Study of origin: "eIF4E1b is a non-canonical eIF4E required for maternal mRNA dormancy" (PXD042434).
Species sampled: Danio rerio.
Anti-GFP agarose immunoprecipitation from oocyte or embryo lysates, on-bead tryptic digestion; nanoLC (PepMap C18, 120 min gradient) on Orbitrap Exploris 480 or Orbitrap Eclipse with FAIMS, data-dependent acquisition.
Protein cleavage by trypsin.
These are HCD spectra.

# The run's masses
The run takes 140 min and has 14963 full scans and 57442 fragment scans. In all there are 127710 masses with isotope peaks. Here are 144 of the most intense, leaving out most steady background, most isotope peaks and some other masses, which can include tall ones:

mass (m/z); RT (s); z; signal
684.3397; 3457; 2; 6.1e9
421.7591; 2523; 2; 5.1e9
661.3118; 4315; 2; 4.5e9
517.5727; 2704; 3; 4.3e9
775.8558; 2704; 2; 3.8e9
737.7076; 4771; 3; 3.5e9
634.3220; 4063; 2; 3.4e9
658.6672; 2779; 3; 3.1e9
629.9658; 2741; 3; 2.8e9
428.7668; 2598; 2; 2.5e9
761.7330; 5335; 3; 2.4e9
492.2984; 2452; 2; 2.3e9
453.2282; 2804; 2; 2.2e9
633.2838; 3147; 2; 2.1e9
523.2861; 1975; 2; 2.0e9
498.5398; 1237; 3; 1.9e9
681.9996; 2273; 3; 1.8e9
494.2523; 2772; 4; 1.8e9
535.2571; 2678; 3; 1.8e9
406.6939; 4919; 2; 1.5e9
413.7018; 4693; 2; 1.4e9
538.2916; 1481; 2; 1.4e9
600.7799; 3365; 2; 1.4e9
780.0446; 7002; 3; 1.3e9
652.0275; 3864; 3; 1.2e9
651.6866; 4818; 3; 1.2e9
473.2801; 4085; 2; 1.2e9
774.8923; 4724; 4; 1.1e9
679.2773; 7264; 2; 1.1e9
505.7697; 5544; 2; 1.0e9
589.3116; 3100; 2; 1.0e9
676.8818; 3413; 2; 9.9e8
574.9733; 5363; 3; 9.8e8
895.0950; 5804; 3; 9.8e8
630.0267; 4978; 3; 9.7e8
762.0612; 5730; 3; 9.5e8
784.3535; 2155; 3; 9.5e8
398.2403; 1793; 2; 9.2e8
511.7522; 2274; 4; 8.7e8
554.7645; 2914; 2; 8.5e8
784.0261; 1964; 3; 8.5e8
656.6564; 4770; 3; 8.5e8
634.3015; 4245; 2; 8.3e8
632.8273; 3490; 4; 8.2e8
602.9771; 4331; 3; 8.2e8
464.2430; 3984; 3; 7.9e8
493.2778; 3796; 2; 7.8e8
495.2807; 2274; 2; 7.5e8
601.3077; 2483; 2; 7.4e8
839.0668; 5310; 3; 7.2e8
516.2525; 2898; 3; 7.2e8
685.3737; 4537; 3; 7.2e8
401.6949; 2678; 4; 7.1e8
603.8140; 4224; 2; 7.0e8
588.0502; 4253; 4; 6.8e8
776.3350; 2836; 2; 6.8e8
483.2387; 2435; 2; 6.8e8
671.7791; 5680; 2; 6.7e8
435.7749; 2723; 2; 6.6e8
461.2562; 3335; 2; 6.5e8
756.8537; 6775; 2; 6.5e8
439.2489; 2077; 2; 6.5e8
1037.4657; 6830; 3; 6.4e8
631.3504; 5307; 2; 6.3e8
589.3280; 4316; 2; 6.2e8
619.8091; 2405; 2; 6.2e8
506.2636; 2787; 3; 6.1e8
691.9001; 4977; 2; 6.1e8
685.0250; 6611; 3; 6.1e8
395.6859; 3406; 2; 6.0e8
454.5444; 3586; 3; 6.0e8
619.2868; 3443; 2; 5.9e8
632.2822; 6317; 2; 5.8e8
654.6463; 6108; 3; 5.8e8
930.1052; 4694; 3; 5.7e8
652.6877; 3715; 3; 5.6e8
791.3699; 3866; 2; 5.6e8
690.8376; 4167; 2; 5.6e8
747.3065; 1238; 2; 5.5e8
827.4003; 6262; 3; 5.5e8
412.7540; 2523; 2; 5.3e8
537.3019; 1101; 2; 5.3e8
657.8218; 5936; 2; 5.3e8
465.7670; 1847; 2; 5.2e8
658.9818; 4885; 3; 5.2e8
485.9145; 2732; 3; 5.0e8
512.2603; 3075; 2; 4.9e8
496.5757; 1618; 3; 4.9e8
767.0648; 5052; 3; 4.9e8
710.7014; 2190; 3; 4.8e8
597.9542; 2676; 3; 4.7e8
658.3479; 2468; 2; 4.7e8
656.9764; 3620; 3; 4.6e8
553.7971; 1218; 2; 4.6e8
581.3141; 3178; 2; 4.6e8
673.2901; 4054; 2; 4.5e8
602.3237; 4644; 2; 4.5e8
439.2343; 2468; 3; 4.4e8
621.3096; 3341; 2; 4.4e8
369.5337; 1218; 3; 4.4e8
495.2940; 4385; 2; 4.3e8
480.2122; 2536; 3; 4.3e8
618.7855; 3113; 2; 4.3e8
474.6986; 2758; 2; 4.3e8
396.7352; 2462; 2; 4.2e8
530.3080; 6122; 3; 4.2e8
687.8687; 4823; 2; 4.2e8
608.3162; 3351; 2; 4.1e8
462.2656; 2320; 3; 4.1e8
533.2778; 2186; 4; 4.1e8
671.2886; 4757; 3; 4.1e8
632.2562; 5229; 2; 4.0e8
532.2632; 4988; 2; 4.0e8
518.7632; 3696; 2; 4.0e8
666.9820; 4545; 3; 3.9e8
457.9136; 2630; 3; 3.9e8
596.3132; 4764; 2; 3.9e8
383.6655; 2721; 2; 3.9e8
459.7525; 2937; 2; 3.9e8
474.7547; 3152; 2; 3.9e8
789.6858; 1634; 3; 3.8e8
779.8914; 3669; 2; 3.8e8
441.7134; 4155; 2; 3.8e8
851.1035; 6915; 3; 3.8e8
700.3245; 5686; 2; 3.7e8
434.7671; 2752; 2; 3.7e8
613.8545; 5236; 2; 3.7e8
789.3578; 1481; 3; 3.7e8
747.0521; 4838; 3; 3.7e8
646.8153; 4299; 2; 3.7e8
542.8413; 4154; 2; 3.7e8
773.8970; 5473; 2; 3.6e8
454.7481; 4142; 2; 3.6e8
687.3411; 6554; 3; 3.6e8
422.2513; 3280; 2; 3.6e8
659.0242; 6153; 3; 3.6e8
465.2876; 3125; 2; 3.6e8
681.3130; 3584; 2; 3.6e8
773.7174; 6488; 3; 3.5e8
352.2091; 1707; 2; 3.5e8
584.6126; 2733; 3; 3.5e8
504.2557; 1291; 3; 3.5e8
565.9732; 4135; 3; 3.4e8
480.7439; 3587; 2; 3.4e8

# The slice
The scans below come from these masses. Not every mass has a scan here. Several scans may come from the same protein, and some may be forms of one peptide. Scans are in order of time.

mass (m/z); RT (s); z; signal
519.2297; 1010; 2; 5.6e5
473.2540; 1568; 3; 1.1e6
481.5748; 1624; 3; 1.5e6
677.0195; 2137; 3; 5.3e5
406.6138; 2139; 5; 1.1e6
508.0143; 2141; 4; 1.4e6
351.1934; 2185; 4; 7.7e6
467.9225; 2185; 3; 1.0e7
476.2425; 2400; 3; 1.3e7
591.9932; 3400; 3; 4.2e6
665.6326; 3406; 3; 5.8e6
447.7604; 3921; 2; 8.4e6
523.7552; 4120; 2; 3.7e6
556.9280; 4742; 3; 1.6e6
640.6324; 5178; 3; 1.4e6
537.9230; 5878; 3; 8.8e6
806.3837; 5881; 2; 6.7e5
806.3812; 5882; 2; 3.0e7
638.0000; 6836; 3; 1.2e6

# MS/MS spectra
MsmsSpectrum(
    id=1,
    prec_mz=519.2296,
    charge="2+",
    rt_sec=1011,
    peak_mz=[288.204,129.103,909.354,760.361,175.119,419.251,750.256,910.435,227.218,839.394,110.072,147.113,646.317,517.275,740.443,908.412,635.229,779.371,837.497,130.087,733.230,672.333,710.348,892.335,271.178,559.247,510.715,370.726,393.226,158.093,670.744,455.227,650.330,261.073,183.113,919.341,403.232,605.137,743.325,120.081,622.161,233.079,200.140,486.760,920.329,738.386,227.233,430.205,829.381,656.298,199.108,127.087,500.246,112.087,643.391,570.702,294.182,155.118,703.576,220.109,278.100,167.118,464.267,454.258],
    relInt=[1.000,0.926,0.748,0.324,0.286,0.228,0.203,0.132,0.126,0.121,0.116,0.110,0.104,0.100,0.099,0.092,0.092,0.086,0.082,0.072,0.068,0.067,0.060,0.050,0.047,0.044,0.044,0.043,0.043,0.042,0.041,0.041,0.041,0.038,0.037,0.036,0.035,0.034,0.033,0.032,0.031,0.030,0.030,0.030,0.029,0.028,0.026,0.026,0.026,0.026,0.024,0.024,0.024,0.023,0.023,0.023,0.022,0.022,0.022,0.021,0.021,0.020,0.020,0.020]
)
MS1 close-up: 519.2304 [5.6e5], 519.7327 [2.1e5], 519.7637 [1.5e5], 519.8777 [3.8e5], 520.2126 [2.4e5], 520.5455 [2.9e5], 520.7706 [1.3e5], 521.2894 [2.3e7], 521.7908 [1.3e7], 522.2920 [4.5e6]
Peaks accounted for: {"175.12": "y1", "288.20": "y2", "403.23": "y3", "517.28": "y4", "646.32": "y5", "760.36": "y6", "909.35": "y7", "278.10": "b2", "635.23": "b5", "750.26": "b6", "158.09": "y1-NH3", "271.18": "y2-NH3", "500.25": "y4-NH3", "892.34": "y7-NH3", "261.07": "b2-NH3", "733.23": "b6-NH3", "510.72": "prec-NH3 2+", "112.09": "imm(R-NH3)"}
First choice: KC[+45.9877]NENDIR - probable, 90%
From: CUGBP Elav-like family member 1 (celf1, Q9IBD0) (or a close relative)
Another precursor seems to contribute: KEEGEAFAR/2 at m/z 518.76, with y3 393.23, y6 650.33, y7 779.37, y8 908.41

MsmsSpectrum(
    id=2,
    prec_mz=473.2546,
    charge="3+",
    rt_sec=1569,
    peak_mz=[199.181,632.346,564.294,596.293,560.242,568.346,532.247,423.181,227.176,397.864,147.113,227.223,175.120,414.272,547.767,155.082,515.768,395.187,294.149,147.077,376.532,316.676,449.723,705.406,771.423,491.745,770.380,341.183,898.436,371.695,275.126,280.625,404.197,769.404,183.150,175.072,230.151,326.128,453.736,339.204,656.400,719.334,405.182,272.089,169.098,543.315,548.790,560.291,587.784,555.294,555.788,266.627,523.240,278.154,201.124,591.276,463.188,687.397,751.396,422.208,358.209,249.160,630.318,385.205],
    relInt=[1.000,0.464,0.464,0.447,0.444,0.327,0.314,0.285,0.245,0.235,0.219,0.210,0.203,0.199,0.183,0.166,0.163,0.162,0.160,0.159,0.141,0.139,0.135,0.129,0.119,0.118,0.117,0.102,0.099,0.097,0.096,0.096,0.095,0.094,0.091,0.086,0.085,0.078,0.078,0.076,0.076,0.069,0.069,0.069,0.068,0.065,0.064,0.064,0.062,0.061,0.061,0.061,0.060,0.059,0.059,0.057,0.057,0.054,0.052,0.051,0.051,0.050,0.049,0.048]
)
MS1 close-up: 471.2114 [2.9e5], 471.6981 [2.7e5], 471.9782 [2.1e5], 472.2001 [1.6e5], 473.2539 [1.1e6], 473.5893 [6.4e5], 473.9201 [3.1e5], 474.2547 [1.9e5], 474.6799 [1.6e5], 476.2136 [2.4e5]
Peaks accounted for: {"147.11": "y1", "294.15": "y2", "422.21": "y3", "632.35": "y5", "316.68": "y5 2+", "769.40": "y6", "385.21": "y6 2+", "453.74": "y7 2+", "547.77": "y9 2+", "596.29": "y10 2+", "397.86": "y10 3+", "227.18": "b2", "230.15": "y2-CH4SO", "358.21": "y3-CH4SO", "404.20": "y3-H2O", "405.18": "y3-NH3", "568.35": "y5-CH4SO", "705.41": "y6-CH4SO", "515.77": "y9-CH4SO 2+", "564.29": "y10-CH4SO 2+", "587.78": "y10-NH3 2+", "199.18": "a2", "326.13": "internal-GMH", "339.20": "internal-PIQ", "423.18": "internal-PGMH", "463.19": "internal-GMHH", "560.24": "internal-PGMHH"}
First choice: ILPGMHHPIQM[Oxidation]K - secure, 99%
From: CUGBP Elav-like family member 1 (celf1, Q9IBD0)

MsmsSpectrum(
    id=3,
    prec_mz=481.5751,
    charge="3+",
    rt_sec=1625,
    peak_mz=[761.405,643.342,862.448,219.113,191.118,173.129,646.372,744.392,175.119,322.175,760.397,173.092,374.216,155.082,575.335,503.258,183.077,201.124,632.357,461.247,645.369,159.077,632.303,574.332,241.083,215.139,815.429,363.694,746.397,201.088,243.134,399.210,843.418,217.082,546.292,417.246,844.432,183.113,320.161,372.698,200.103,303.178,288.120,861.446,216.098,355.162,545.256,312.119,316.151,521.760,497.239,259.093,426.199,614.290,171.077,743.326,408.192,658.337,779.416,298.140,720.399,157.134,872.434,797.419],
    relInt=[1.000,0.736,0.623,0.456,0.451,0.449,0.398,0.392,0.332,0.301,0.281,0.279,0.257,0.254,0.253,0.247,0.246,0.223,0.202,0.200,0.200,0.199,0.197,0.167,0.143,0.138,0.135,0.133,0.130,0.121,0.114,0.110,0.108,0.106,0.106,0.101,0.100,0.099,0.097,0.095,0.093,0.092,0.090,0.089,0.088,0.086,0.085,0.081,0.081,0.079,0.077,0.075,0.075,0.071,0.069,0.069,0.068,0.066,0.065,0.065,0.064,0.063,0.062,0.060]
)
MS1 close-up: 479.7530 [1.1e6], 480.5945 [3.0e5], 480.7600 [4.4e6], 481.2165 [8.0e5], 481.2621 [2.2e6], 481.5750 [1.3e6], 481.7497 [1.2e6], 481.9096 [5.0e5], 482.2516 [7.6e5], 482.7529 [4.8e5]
Peaks accounted for: {"408.19": "y3", "545.26": "y4", "658.34": "y5", "843.42": "y7", "521.76": "y9 2+", "159.08": "b2", "779.42": "y7-CH4SO"}
First choice: SALEAQNALHNM[Oxidation]K - probable, 90%
From: CUGBP Elav-like family member 1 (celf1, Q9IBD0)
Another precursor seems to contribute: VTDALNATR/2 at m/z 480.76, with y1 175.12, b2 201.12, b3 316.15, y4 461.25, y5 574.33, y6 645.37, y7 760.40, y8 861.45

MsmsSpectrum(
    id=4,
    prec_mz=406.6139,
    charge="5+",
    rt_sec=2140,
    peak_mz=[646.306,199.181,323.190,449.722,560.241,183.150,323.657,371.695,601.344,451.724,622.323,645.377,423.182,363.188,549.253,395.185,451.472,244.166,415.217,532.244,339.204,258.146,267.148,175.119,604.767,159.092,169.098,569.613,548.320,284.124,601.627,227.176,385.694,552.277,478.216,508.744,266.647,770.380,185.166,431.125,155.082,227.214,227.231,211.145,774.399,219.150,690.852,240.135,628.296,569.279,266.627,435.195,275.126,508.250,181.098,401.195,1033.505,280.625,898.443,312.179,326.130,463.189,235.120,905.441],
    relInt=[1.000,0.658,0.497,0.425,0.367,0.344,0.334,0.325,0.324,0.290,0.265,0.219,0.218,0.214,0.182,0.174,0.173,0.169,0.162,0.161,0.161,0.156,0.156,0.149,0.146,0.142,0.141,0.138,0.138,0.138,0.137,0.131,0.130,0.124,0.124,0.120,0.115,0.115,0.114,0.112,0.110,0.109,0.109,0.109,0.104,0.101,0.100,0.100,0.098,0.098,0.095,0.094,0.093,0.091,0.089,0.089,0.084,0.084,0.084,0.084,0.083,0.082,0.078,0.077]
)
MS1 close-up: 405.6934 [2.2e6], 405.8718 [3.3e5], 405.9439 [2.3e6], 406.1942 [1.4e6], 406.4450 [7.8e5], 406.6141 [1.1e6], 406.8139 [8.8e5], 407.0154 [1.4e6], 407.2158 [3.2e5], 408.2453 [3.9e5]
Compared with scan 2, the neutral mass is about 611.29 Da heavier. The peaks in common include scan 2's b2. Moved by the same mass, divided by the ion's charge: that scan's y2 to 905.44 (y8 here), y3 to 1033.51 (y9 here), y5 2+ to 622.32 (y11 2+ here), y6 2+ to 690.85 (y12 2+ here), y10 3+ to 601.63 (y16 3+ here).
Peaks accounted for: {"363.19": "y3", "478.22": "y4", "549.25": "y5", "646.31": "y6", "323.66": "y6 2+", "774.40": "y7", "905.44": "y8", "1033.51": "y9", "622.32": "y11 2+", "415.22": "y11 3+", "690.85": "y12 2+", "569.28": "y15 3+", "601.63": "y16 3+", "227.18": "b2", "258.15": "y2-H2O", "628.30": "y6-H2O", "508.25": "y9-H2O 2+", "508.74": "y9-NH3 2+", "199.18": "a2", "284.12": "internal-PAD", "326.13": "internal-GMH", "339.20": "internal-PIQ", "423.18": "internal-PGMH", "463.19": "internal-GMHH", "560.24": "internal-PGMHH", "569.61": "y15 3+ M+1"}
First choice: ILPGMHHPIQMKPADSEK - secure, 99%
From: CUGBP Elav-like family member 1 (celf1, Q9IBD0)

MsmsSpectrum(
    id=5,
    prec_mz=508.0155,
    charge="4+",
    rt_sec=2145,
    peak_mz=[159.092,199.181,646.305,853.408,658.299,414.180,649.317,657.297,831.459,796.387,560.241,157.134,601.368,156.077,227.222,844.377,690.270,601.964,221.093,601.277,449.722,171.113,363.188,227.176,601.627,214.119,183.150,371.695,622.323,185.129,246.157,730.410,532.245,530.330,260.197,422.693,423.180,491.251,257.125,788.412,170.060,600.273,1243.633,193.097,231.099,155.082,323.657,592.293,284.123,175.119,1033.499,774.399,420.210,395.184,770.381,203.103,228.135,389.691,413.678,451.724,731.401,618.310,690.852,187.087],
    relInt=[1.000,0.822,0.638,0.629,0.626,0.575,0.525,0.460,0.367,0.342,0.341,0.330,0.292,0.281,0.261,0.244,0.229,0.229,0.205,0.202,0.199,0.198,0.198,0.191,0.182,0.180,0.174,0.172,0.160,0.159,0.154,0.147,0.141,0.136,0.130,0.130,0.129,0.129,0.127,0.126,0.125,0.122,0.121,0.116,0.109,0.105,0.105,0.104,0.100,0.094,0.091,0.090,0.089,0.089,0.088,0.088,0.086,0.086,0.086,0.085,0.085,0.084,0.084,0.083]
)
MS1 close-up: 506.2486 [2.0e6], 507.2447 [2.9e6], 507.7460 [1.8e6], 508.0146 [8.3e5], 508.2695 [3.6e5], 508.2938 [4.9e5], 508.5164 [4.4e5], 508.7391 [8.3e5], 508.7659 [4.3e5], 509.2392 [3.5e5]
Same neutral mass as scan 4, at another charge and at about the same time. Recurring here: that scan's y3, y6, y6 2+, y7, y9, y11 2+, y12 2+ and y16 3+.
Peaks accounted for: {"363.19": "y3", "646.31": "y6", "323.66": "y6 2+", "774.40": "y7", "1033.50": "y9", "1243.63": "y11", "622.32": "y11 2+", "690.85": "y12 2+", "853.41": "y15 2+", "601.63": "y16 3+", "227.18": "b2", "231.10": "y4-NH3 2+", "199.18": "a2", "284.12": "internal-PAD", "423.18": "internal-PGMH", "560.24": "internal-PGMHH", "657.30": "internal-PGMHHP", "601.96": "y16 3+ M+1"}
First choice: ILPGMHHPIQMKPADSEK - probable, 90%
From: CUGBP Elav-like family member 1 (celf1, Q9IBD0)
Another precursor seems to contribute: YGFGTAGSEK/2 at m/z 508.74, with b2 221.09, y4 420.21, y5 491.25, y6 592.29, y7 649.32, y8 796.39

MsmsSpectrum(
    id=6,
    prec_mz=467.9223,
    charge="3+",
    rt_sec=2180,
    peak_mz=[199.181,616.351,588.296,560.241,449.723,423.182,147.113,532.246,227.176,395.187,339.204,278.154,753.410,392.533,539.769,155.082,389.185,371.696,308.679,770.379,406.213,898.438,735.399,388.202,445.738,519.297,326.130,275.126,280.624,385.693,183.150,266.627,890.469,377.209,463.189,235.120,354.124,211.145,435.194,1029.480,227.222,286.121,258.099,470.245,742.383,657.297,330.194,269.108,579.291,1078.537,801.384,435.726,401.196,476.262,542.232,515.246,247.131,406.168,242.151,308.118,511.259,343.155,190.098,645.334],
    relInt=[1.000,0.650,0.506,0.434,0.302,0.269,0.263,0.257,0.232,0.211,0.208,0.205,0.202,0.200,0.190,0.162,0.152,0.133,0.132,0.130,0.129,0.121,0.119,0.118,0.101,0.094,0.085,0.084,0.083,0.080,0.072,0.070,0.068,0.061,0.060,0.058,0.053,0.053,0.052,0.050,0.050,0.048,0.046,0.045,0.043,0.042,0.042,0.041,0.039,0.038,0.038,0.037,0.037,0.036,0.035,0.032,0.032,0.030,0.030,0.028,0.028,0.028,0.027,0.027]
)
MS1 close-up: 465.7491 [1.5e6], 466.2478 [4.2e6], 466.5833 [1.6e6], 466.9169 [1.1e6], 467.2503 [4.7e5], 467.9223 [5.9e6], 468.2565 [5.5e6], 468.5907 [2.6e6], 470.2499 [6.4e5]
Against scan 2, the neutral mass is about 16.00 Da lighter. Recurring here: scan 2's b2 and y1. Shifted by that mass, divided by the ion's charge: scan 2's y2 to 278.15, y3 to 406.21, y5 to 616.35, y5 2+ to 308.68, y6 to 753.41.
Peaks accounted for: {"147.11": "y1", "278.15": "y2", "406.21": "y3", "519.30": "y4", "616.35": "y5", "308.68": "y5 2+", "753.41": "y6", "377.21": "y6 2+", "890.47": "y7", "445.74": "y7 2+", "511.26": "y8 2+", "1078.54": "y9", "539.77": "y9 2+", "588.30": "y10 2+", "392.53": "y10 3+", "227.18": "b2", "388.20": "y3-H2O", "389.19": "y3-NH3", "199.18": "a2", "155.08": "internal-PG", "183.15": "internal-LP-CO", "211.15": "internal-LP", "235.12": "internal-HP", "242.15": "internal-IQ", "247.13": "internal-HH-CO", "269.11": "internal-MH", "275.13": "internal-HH", "286.12": "internal-PGM", "326.13": "internal-GMH", "339.20": "internal-PIQ", "406.17": "internal-MHH", "423.18": "internal-PGMH", "463.19": "internal-GMHH", "470.25": "internal-PIQM", "476.26": "internal-HPIQ", "560.24": "internal-PGMHH", "657.30": "internal-PGMHHP"}
First choice: ILPGMHHPIQMK - secure, 99%
From: CUGBP Elav-like family member 1 (celf1, Q9IBD0)

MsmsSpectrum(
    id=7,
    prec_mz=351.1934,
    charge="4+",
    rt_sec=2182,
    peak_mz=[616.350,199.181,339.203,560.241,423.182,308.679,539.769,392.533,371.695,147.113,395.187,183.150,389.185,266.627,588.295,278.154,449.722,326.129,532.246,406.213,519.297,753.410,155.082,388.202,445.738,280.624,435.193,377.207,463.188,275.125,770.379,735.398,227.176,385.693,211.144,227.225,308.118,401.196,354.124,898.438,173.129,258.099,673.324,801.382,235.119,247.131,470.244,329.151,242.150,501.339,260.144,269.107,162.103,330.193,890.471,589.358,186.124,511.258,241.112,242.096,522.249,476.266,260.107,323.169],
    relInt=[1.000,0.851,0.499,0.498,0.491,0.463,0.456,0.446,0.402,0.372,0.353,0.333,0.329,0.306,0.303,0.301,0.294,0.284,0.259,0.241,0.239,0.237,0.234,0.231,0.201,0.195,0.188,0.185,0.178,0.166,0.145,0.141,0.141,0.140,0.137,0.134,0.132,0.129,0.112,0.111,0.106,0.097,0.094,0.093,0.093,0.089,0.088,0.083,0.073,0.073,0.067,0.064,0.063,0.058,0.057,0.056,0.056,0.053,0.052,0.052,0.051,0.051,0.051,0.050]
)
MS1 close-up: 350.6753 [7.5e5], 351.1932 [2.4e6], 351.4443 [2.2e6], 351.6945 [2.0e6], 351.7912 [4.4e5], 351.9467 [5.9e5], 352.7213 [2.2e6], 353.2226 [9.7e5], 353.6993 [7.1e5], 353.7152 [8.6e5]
Same neutral mass as scan 6, at another charge and at about the same time. Shared peaks include scan 6's y6, y6 2+, y7, y7 2+, y8 2+, y9 2+, y10 2+ and y10 3+.
Peaks accounted for: {"147.11": "y1", "278.15": "y2", "406.21": "y3", "519.30": "y4", "616.35": "y5", "308.68": "y5 2+", "753.41": "y6", "377.21": "y6 2+", "890.47": "y7", "445.74": "y7 2+", "511.26": "y8 2+", "539.77": "y9 2+", "588.30": "y10 2+", "392.53": "y10 3+", "227.18": "b2", "260.14": "y2-H2O", "388.20": "y3-H2O", "389.19": "y3-NH3", "199.18": "a2", "155.08": "internal-PG", "183.15": "internal-LP-CO", "211.14": "internal-LP", "235.12": "internal-HP", "241.11": "internal-MH-CO", "242.15": "internal-IQ", "247.13": "internal-HH-CO", "260.11": "internal-QM", "269.11": "internal-MH", "275.13": "internal-HH", "326.13": "internal-GMH", "339.20": "internal-PIQ", "423.18": "internal-PGMH", "463.19": "internal-GMHH", "470.24": "internal-PIQM", "476.27": "internal-HPIQ", "560.24": "internal-PGMHH"}
First choice: ILPGMHHPIQMK - secure, 99%
From: CUGBP Elav-like family member 1 (celf1, Q9IBD0)

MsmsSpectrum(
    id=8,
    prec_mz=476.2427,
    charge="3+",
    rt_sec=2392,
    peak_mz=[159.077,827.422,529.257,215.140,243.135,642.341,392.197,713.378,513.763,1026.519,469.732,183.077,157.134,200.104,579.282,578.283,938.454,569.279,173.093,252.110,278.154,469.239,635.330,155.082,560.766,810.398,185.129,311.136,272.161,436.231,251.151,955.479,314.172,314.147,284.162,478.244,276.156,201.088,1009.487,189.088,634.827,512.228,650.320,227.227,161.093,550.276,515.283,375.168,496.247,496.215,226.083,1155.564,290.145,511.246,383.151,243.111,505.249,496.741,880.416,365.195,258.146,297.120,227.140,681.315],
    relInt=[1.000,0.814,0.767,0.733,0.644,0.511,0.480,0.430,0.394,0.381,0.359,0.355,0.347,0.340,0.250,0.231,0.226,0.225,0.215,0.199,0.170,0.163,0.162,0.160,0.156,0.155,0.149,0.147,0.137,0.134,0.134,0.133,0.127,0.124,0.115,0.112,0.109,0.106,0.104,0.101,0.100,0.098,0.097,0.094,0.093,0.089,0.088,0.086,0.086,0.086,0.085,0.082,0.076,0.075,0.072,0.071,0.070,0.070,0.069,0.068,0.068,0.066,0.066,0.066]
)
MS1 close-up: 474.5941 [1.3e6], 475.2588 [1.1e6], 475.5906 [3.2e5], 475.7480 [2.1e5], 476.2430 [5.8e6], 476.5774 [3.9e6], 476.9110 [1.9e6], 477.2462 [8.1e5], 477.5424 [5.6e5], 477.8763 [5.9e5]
Relative to scan 3, this peptide measures about 16.00 Da lighter. Recurring here: that scan's b2. Moved by the same mass, divided by the ion's charge: scan 3's y3 to 392.20, y4 to 529.26, y5 to 642.34, y7 to 827.42, y9 2+ to 513.76.
Peaks accounted for: {"278.15": "y2", "392.20": "y3", "529.26": "y4", "642.34": "y5", "713.38": "y6", "827.42": "y7", "955.48": "y8", "478.24": "y8 2+", "1026.52": "y9", "513.76": "y9 2+", "1155.56": "y10", "578.28": "y10 2+", "634.83": "y11 2+", "159.08": "b2", "272.16": "b3", "375.17": "y3-NH3", "511.25": "y4-H2O", "512.23": "y4-NH3", "810.40": "y7-NH3", "938.45": "y8-NH3", "469.73": "y8-NH3 2+", "1009.49": "y9-NH3", "505.25": "y9-NH3 2+", "569.28": "y10-H2O 2+", "157.13": "internal-AL-CO", "173.09": "internal-EA-CO", "183.08": "internal-EA-H2O", "185.13": "internal-AL", "200.10": "internal-AQ", "201.09": "internal-EA", "215.14": "internal-LE-CO", "243.11": "internal-QN", "243.14": "internal-LE", "251.15": "internal-LH", "252.11": "internal-HN", "314.15": "internal-AQN", "314.17": "internal-ALE", "365.20": "internal-LHN", "383.15": "internal-HNM", "436.23": "internal-NALH"}
First choice: SALEAQNALHNMK - secure, 99%
From: CUGBP Elav-like family member 1 (celf1, Q9IBD0)

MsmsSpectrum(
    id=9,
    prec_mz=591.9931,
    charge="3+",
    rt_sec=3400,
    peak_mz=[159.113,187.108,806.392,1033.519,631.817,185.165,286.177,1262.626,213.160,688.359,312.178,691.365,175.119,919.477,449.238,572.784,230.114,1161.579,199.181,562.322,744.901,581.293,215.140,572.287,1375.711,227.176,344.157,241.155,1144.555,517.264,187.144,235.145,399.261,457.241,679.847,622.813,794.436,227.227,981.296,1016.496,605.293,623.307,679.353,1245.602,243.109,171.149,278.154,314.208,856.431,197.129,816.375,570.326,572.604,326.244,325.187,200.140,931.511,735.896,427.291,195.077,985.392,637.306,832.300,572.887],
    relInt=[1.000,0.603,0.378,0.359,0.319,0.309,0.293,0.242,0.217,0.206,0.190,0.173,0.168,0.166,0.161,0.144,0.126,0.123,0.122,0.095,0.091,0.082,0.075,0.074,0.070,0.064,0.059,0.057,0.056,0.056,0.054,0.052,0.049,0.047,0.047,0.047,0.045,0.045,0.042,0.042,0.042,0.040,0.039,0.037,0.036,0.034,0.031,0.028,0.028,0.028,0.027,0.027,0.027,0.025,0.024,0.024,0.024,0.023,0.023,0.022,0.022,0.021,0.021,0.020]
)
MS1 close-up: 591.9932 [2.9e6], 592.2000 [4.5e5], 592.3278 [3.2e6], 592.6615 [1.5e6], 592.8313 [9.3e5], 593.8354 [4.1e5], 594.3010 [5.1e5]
Peaks accounted for: {"175.12": "y1", "312.18": "y2", "449.24": "y3", "562.32": "y4", "691.37": "y5", "806.39": "y6", "919.48": "y7", "1033.52": "y8", "517.26": "y8 2+", "1161.58": "y9", "581.29": "y9 2+", "1262.63": "y10", "631.82": "y10 2+", "1375.71": "y11", "688.36": "y11 2+", "744.90": "y12 2+", "794.44": "y13 2+", "187.11": "b2", "286.18": "b3", "399.26": "b4", "1016.50": "y8-NH3", "1144.56": "y9-NH3", "572.29": "y9-H2O 2+", "572.78": "y9-NH3 2+", "1245.60": "y10-NH3", "622.81": "y10-H2O 2+", "623.31": "y10-NH3 2+", "679.35": "y11-H2O 2+", "679.85": "y11-NH3 2+", "735.90": "y12-H2O 2+", "159.11": "a2", "185.17": "internal-VI-CO", "187.14": "internal-IT-CO", "197.13": "internal-IT-H2O", "199.18": "internal-II-CO", "213.16": "internal-VI", "215.14": "internal-IT", "227.18": "internal-II", "230.11": "internal-TQ", "243.11": "internal-QN", "326.24": "internal-VII", "344.16": "internal-TQN", "427.29": "internal-VIIT", "457.24": "internal-ITQN"}
First choice: SVVIITQNIDELHHR - secure, 99%
From: NAD-dependent protein deacylase sirtuin-5, mitochondrial (sirt5, Q6DHI5)

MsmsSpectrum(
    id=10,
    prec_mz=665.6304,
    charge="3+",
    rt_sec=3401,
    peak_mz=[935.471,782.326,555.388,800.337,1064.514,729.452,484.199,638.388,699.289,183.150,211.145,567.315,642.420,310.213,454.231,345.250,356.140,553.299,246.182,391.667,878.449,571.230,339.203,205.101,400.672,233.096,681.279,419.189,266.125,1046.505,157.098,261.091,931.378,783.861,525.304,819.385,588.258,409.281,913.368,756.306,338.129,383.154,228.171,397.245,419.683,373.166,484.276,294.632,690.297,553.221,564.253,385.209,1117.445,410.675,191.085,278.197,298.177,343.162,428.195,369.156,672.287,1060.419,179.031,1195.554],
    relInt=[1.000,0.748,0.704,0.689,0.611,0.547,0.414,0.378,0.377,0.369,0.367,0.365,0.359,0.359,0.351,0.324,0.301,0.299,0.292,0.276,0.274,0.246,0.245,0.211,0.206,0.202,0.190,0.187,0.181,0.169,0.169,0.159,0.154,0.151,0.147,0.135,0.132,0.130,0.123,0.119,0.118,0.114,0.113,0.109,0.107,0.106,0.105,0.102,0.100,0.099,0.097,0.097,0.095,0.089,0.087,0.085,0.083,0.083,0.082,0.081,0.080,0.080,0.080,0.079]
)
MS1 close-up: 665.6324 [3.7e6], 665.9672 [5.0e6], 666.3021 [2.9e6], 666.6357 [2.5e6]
Peaks accounted for: {"246.18": "y2", "345.25": "y3", "555.39": "y5", "278.20": "y5 2+", "642.42": "y6", "729.45": "y7", "878.45": "y8", "935.47": "y9", "1064.51": "y10", "1195.55": "y11", "356.14": "b3", "484.20": "b4", "571.23": "b5", "699.29": "b6", "800.34": "b7", "400.67": "b7 2+", "931.38": "b8", "1060.42": "b9", "1117.45": "b10", "228.17": "y2-H2O", "1046.51": "y10-H2O", "338.13": "b3-H2O", "553.22": "b5-H2O", "681.28": "b6-H2O", "782.33": "b7-H2O", "391.67": "b7-H2O 2+", "913.37": "b8-H2O", "191.09": "a2", "183.15": "internal-PI-CO", "205.10": "internal-TM-CO", "211.15": "internal-PI", "233.10": "internal-TM", "261.09": "internal-ME", "266.13": "internal-HQ", "298.18": "internal-SPI", "310.21": "internal-PIV", "385.21": "internal-SSPI", "397.25": "internal-SPIV", "409.28": "internal-PIVV"}
First choice: SMHQSQTMEGC[+45.9877]SSPIVVK - probable, 90%
From: CUGBP Elav-like family member 1 (celf1, Q9IBD0)

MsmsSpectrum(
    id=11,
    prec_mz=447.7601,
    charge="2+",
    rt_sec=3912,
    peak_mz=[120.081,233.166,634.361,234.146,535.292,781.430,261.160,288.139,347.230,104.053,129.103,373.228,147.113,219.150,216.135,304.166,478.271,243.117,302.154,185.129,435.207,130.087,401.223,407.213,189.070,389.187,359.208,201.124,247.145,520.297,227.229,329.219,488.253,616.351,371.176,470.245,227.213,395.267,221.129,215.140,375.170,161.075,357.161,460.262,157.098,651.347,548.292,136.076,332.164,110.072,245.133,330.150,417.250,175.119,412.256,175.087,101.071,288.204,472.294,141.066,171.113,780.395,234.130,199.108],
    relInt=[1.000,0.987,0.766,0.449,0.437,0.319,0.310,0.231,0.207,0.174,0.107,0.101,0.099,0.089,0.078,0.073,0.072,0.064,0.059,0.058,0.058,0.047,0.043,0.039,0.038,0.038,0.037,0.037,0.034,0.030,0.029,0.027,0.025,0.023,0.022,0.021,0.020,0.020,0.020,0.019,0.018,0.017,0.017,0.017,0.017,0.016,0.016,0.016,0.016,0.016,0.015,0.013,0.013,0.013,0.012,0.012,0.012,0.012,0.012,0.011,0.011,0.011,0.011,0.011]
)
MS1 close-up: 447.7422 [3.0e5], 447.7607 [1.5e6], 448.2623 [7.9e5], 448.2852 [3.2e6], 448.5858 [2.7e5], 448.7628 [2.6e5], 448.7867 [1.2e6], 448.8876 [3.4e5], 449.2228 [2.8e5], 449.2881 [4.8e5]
Peaks accounted for: {"147.11": "y1", "234.15": "y2", "347.23": "y3", "478.27": "y4", "535.29": "y5", "634.36": "y6", "781.43": "y7", "261.16": "b2", "417.25": "b4", "548.29": "b5", "129.10": "y1-H2O", "130.09": "y1-NH3", "216.14": "y2-H2O", "329.22": "y3-H2O", "460.26": "y4-H2O", "616.35": "y6-H2O", "233.17": "a2", "520.30": "a5", "157.10": "internal-VG", "161.08": "internal-GM-CO", "189.07": "internal-GM", "201.12": "internal-IS", "219.15": "internal-FV-CO", "245.13": "internal-MI", "247.15": "internal-FV", "288.14": "internal-VGM", "302.15": "internal-GMI", "304.17": "internal-FVG", "332.16": "internal-MIS", "389.19": "internal-GMIS", "401.22": "internal-VGMI", "435.21": "internal-FVGM", "104.05": "imm(M)", "120.08": "imm(F)"}
First choice: LFVGMISK - secure, 99%
From: CUGBP Elav-like family member 1 (celf1, Q9IBD0)

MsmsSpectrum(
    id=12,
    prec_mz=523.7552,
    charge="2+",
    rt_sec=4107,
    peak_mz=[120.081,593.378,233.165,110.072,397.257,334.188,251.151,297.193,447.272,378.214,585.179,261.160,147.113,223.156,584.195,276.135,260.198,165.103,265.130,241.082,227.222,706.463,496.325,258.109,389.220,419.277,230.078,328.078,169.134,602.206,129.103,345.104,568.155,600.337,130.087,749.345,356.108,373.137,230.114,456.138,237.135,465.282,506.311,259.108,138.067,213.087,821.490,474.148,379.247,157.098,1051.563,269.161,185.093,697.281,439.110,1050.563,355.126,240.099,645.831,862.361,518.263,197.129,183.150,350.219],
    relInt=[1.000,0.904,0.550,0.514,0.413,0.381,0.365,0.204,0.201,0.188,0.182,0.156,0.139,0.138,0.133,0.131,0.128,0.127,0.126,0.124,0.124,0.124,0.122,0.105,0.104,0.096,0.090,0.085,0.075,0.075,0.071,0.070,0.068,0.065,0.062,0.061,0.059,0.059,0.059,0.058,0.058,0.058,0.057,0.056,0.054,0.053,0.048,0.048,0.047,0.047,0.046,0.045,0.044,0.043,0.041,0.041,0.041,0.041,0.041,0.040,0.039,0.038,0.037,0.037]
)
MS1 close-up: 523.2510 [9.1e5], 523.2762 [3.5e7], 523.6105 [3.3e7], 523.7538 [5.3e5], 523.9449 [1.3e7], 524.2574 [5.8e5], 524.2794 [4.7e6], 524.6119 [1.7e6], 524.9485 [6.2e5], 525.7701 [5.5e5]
Peaks accounted for: {"147.11": "y1", "600.34": "y6", "749.35": "y7", "185.09": "b2", "129.10": "y1-H2O", "130.09": "y1-NH3", "157.10": "a2"}
First choice: SPIC[+45.9877]PALDGK - probable, 90%
From: NAD-dependent protein deacylase sirtuin-5, mitochondrial (sirt5, Q6DHI5)
Another precursor seems to contribute: LFQEDNDLPVHLK/3 at m/z 523.28, with y2 260.20, b2 261.16, b3 389.22, y3 397.26, y4 496.33, b4 518.26, y5 593.38, y6 706.46, y7 821.49, b7 862.36, y9 1050.56

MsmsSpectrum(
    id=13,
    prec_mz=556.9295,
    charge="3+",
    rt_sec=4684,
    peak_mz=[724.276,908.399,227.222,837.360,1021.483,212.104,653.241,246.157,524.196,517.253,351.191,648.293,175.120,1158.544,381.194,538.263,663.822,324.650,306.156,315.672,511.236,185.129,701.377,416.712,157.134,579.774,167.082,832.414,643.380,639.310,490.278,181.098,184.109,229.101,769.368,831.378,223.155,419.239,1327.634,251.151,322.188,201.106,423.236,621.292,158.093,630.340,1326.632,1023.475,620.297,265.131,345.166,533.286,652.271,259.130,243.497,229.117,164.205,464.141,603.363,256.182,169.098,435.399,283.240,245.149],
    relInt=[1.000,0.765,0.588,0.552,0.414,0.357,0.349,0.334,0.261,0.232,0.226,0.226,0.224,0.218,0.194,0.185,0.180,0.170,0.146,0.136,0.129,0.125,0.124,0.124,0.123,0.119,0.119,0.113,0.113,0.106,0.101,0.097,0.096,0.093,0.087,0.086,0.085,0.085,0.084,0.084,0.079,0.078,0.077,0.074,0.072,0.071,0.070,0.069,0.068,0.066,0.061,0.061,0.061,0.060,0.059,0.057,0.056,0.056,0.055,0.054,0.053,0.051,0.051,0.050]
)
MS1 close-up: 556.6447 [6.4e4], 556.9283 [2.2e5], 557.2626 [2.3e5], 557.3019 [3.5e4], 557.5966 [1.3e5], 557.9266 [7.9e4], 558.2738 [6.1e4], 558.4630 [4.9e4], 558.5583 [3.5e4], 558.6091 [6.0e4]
Peaks accounted for: {"175.12": "y1", "246.16": "y2", "524.20": "y4", "653.24": "y5", "724.28": "y6", "837.36": "y7", "908.40": "y8", "1021.48": "y9", "1158.54": "y10", "579.77": "y10 2+", "1326.63": "y12", "663.82": "y12 2+", "769.37": "y14 2+", "229.10": "b2", "511.24": "b5", "648.29": "b6", "324.65": "b6 2+", "381.19": "b7 2+", "832.41": "b8", "416.71": "b8 2+", "158.09": "y1-NH3", "201.11": "a2", "620.30": "a6", "157.13": "internal-LA-CO", "169.10": "internal-PA", "184.11": "internal-PN-CO", "185.13": "internal-LA", "212.10": "internal-PN", "223.16": "internal-HL-CO", "251.15": "internal-HL", "306.16": "internal-PAH", "322.19": "internal-AHL", "419.24": "internal-PAHL", "490.28": "internal-PAHLA", "517.25": "internal-PNPAH", "603.36": "internal-PAHLAI", "630.34": "internal-PNPAHL", "1327.63": "y12 M+1"}
First choice: MPNPAHLAIAEC[+45.9877]EAR - probable, 90%
From: NAD-dependent protein deacylase sirtuin-5, mitochondrial (sirt5, Q6DHI5)

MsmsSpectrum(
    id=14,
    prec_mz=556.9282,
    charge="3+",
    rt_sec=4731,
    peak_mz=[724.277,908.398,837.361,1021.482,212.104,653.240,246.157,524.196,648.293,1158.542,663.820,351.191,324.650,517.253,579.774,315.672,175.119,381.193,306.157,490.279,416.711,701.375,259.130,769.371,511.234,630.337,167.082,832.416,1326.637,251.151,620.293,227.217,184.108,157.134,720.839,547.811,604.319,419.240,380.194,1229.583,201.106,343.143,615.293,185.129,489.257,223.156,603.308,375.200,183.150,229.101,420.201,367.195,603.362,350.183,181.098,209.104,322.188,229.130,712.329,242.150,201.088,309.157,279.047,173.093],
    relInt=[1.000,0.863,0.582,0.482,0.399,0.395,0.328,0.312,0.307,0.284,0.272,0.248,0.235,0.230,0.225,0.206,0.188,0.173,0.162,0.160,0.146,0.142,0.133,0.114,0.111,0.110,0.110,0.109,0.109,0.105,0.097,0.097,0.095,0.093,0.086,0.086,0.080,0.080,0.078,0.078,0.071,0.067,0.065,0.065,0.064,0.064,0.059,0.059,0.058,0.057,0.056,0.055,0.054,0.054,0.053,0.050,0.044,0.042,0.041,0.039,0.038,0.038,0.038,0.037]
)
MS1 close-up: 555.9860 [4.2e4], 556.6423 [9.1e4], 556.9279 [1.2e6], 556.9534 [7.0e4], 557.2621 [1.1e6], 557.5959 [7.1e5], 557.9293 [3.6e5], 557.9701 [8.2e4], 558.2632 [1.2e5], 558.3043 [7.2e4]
The same precursor as scan 13. Recurring here: scan 13's y7, y8, y9, y10, y10 2+, y12, y12 2+ and y14 2+.
Peaks accounted for: {"175.12": "y1", "246.16": "y2", "375.20": "y3", "524.20": "y4", "653.24": "y5", "724.28": "y6", "837.36": "y7", "908.40": "y8", "1021.48": "y9", "1158.54": "y10", "579.77": "y10 2+", "1229.58": "y11", "615.29": "y11 2+", "1326.64": "y12", "663.82": "y12 2+", "720.84": "y13 2+", "769.37": "y14 2+", "229.10": "b2", "343.14": "b3", "511.23": "b5", "648.29": "b6", "324.65": "b6 2+", "381.19": "b7 2+", "832.42": "b8", "416.71": "b8 2+", "229.13": "y2-NH3", "712.33": "y13-NH3 2+", "201.11": "a2", "157.13": "internal-LA-CO", "173.09": "internal-AE-CO", "184.11": "internal-PN-CO", "185.13": "internal-LA", "201.09": "internal-AE", "209.10": "internal-AH", "212.10": "internal-PN", "223.16": "internal-HL-CO", "251.15": "internal-HL", "279.05": "internal-EC[+45.9877]", "306.16": "internal-PAH", "309.16": "internal-PNP", "322.19": "internal-AHL", "380.19": "internal-PNPA", "419.24": "internal-PAHL", "420.20": "internal-NPAH", "490.28": "internal-PAHLA", "517.25": "internal-PNPAH", "603.36": "internal-PAHLAI", "630.34": "internal-PNPAHL"}
First choice: MPNPAHLAIAEC[+45.9877]EAR - probable, 90%
From: NAD-dependent protein deacylase sirtuin-5, mitochondrial (sirt5, Q6DHI5)

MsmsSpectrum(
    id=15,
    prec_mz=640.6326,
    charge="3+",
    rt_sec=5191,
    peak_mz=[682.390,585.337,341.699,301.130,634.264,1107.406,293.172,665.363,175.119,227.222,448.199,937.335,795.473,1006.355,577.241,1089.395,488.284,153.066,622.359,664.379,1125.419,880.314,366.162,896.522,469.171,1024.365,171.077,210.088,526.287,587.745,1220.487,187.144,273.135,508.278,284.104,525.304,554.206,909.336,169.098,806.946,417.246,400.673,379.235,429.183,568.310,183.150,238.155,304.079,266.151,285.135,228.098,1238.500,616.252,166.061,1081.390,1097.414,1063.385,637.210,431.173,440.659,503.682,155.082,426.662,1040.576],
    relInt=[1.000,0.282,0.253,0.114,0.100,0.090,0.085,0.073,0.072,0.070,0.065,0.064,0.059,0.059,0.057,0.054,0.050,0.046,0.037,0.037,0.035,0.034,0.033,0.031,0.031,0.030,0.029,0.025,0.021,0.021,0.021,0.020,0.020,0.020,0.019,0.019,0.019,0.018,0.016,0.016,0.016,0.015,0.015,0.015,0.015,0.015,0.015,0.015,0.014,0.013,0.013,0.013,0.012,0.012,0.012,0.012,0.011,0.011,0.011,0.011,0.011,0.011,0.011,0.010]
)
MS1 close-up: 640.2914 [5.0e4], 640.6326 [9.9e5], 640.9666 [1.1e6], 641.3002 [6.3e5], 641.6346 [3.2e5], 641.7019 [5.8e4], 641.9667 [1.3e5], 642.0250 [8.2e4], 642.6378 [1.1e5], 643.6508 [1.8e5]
Peaks accounted for: {"175.12": "y1", "417.25": "y3", "488.28": "y4", "585.34": "y5", "293.17": "y5 2+", "682.39": "y6", "341.70": "y6 2+", "795.47": "y7", "896.52": "y8", "1040.58": "y10", "301.13": "b2", "448.20": "b3", "577.24": "b4", "634.26": "b5", "366.16": "b6 2+", "880.31": "b7", "440.66": "b7 2+", "937.34": "b8", "469.17": "b8 2+", "1024.37": "b9", "1125.42": "b10", "1238.50": "b11", "568.31": "y5-NH3", "664.38": "y6-H2O", "665.36": "y6-NH3", "616.25": "b5-H2O", "1006.36": "b9-H2O", "503.68": "b9-H2O 2+", "1107.41": "b10-H2O", "554.21": "b10-H2O 2+", "1220.49": "b11-H2O", "273.14": "a2", "909.34": "a8", "1097.41": "a10", "155.08": "internal-GP", "169.10": "internal-PA", "266.15": "internal-PPA", "285.14": "internal-HF", "304.08": "internal-GPC[+45.9877]", "379.24": "internal-LPPA", "508.28": "internal-PPALE"}
First choice: YHFEGPC[+45.9877]GSTLPPALER - probable, 90%
From: NAD-dependent protein deacylase sirtuin-5, mitochondrial (sirt5, Q6DHI5)

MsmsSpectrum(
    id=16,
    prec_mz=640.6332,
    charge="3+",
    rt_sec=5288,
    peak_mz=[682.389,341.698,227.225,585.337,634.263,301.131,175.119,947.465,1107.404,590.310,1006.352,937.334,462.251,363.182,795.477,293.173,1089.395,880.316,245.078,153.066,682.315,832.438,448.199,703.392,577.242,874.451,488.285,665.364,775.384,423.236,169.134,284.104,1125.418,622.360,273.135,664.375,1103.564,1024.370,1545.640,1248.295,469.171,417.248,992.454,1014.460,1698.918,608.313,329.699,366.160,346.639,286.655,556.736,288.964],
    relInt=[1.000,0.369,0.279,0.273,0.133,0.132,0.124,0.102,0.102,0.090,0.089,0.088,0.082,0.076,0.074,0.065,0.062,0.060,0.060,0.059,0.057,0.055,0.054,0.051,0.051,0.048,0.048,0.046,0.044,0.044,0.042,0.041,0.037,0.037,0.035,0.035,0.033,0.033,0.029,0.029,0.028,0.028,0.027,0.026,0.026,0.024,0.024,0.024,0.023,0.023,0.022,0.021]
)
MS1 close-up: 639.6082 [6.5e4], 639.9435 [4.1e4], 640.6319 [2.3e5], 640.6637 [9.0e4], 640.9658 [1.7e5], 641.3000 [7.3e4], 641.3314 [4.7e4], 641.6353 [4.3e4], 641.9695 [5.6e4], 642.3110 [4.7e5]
Same precursor as scan 15, but 2 min later. Shared peaks include scan 15's y1, y3, y4, y5, y5 2+, y6, y6 2+ and y7.
Peaks accounted for: {"175.12": "y1", "417.25": "y3", "488.29": "y4", "585.34": "y5", "293.17": "y5 2+", "682.39": "y6", "341.70": "y6 2+", "795.48": "y7", "301.13": "b2", "448.20": "b3", "577.24": "b4", "634.26": "b5", "366.16": "b6 2+", "880.32": "b7", "937.33": "b8", "469.17": "b8 2+", "1024.37": "b9", "1125.42": "b10", "664.38": "y6-H2O", "665.36": "y6-NH3", "1006.35": "b9-H2O", "1107.40": "b10-H2O", "273.14": "a2"}
First choice: YHFEGPC[+45.9877]GSTLPPALER - probable, 90%
From: NAD-dependent protein deacylase sirtuin-5, mitochondrial (sirt5, Q6DHI5)

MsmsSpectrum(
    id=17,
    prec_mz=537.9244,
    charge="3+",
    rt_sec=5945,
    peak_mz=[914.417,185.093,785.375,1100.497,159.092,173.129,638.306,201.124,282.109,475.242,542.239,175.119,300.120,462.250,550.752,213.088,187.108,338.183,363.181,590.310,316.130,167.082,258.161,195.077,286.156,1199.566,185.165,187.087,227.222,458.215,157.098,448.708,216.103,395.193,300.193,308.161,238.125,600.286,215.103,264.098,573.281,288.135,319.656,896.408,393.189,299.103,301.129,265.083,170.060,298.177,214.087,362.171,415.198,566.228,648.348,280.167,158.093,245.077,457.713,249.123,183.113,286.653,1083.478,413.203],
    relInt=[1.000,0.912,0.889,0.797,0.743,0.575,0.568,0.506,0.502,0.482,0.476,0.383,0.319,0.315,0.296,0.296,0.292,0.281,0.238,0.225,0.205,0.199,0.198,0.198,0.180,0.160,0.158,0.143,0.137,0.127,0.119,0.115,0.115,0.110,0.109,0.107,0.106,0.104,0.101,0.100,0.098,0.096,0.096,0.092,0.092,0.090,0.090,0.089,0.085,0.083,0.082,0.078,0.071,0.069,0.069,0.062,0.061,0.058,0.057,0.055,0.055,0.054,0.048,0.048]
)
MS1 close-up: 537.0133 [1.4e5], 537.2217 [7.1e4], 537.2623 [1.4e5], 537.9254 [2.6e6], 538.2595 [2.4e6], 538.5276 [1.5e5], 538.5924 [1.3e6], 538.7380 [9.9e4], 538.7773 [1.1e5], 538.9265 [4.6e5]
Peaks accounted for: {"175.12": "y1", "338.18": "y2", "475.24": "y3", "238.13": "y3 2+", "638.31": "y4", "319.66": "y4 2+", "785.38": "y5", "393.19": "y5 2+", "914.42": "y6", "457.71": "y6 2+", "1100.50": "y7", "550.75": "y7 2+", "1199.57": "y8", "600.29": "y8 2+", "213.09": "b2", "300.12": "b3", "413.20": "b4", "158.09": "y1-NH3", "458.22": "y3-NH3", "896.41": "y6-H2O", "448.71": "y6-H2O 2+", "1083.48": "y7-NH3", "542.24": "y7-NH3 2+", "195.08": "b2-H2O", "282.11": "b3-H2O", "395.19": "b4-H2O", "185.09": "a2", "173.13": "internal-SL-CO", "183.11": "internal-SL-H2O", "201.12": "internal-SL", "258.16": "internal-VW-CO", "280.17": "internal-PSL-H2O", "286.16": "internal-VW", "288.14": "internal-WE-CO", "298.18": "internal-PSL", "300.19": "internal-SLV", "301.13": "internal-YH", "316.13": "internal-WE", "415.20": "internal-VWE", "159.09": "imm(W)"}
First choice: DPSLVWEFYHYR - secure, 99%
From: NAD-dependent protein deacylase sirtuin-5, mitochondrial (sirt5, Q6DHI5)

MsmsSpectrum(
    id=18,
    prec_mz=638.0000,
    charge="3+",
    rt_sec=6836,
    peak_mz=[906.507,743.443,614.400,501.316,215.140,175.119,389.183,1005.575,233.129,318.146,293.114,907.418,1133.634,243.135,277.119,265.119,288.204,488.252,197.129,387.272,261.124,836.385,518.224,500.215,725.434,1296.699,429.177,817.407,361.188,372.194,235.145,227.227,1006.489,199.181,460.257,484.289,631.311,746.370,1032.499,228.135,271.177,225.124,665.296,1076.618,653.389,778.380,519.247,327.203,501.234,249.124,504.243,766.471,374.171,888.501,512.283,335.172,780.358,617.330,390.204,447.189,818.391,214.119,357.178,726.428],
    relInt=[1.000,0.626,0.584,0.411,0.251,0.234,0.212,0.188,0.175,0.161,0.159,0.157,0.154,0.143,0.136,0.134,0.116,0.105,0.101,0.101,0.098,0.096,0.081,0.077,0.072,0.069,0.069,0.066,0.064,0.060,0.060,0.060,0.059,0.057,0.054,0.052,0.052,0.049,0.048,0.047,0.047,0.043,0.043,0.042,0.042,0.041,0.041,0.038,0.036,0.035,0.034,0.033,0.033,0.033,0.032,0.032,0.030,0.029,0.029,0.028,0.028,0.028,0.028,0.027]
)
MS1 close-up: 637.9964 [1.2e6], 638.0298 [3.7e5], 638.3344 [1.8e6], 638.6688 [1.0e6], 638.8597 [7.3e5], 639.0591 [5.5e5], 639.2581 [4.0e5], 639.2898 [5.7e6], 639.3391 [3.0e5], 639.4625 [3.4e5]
Peaks accounted for: {"175.12": "y1", "288.20": "y2", "387.27": "y3", "501.32": "y4", "614.40": "y5", "743.44": "y6", "906.51": "y7", "1005.58": "y8", "1076.62": "y9", "1133.63": "y10", "1296.70": "y11", "243.14": "b2", "390.20": "b3", "519.25": "b4", "836.39": "b7", "907.42": "b8", "1006.49": "b9", "271.18": "y2-NH3", "484.29": "y4-NH3", "725.43": "y6-H2O", "888.50": "y7-H2O", "225.12": "b2-H2O", "372.19": "b3-H2O", "501.23": "b4-H2O", "215.14": "a2", "214.12": "internal-NV", "228.14": "internal-IN", "233.13": "internal-PY-CO", "249.12": "internal-FE-CO", "261.12": "internal-PY", "265.12": "internal-YE-CO", "277.12": "internal-FE", "293.11": "internal-YE", "318.15": "internal-PYG", "327.20": "internal-INV", "357.18": "internal-EIN", "374.17": "internal-FEP", "389.18": "internal-PYGA", "447.19": "internal-EPYG", "488.25": "internal-PYGAV"}
First choice: ELFEPYGAVYEINVLR - secure, 99%
From: CUGBP Elav-like family member 1 (celf1, Q9IBD0)
Another precursor seems to contribute: ILDPTLLLSQAEIEEAR/3 at m/z 637.69, with y4 504.24, y5 617.33, b6 653.39, y6 746.37, b7 766.47, y7 817.41, y9 1032.50

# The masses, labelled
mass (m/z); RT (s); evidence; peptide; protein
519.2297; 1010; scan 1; KC[+45.9877]NENDIR; celf1 (or a close relative)
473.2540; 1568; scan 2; ILPGMHHPIQM[Oxidation]K; celf1
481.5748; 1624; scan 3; SALEAQNALHNM[Oxidation]K; celf1
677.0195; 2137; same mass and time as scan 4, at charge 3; ILPGMHHPIQMKPADSEK; celf1
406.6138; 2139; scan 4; ILPGMHHPIQMKPADSEK; celf1
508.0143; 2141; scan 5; ILPGMHHPIQMKPADSEK; celf1
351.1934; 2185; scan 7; ILPGMHHPIQMK; celf1
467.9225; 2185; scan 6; ILPGMHHPIQMK; celf1
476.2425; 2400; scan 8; SALEAQNALHNMK; celf1
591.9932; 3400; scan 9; SVVIITQNIDELHHR; sirt5
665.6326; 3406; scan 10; SMHQSQTMEGC[+45.9877]SSPIVVK; celf1
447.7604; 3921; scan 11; LFVGMISK; celf1
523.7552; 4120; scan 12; SPIC[+45.9877]PALDGK; sirt5
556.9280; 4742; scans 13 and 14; MPNPAHLAIAEC[+45.9877]EAR; sirt5
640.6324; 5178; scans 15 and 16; YHFEGPC[+45.9877]GSTLPPALER; sirt5
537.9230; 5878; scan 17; DPSLVWEFYHYR; sirt5
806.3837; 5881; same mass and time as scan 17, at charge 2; DPSLVWEFYHYR; sirt5
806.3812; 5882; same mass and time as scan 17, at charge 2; DPSLVWEFYHYR; sirt5
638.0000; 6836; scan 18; ELFEPYGAVYEINVLR; celf1

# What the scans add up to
- Scans 1, 2, 3, 4, 5, 6, 7, 8, 10, 11 and 18: 7 peptides of CUGBP Elav-like family member 1 (celf1, Q9IBD0). These scans cover residues 34-49, 71-101, 110-125 and 167-184 of its 501 residues. 1 of the peptides could also come from a close relative.
- Scans 9, 12, 13, 14, 15, 16 and 17: 5 peptides of NAD-dependent protein deacylase sirtuin-5, mitochondrial (sirt5, Q6DHI5). These scans cover residues 90-101, 109-123, 130-144, 174-183 and 283-299 of its 305 residues.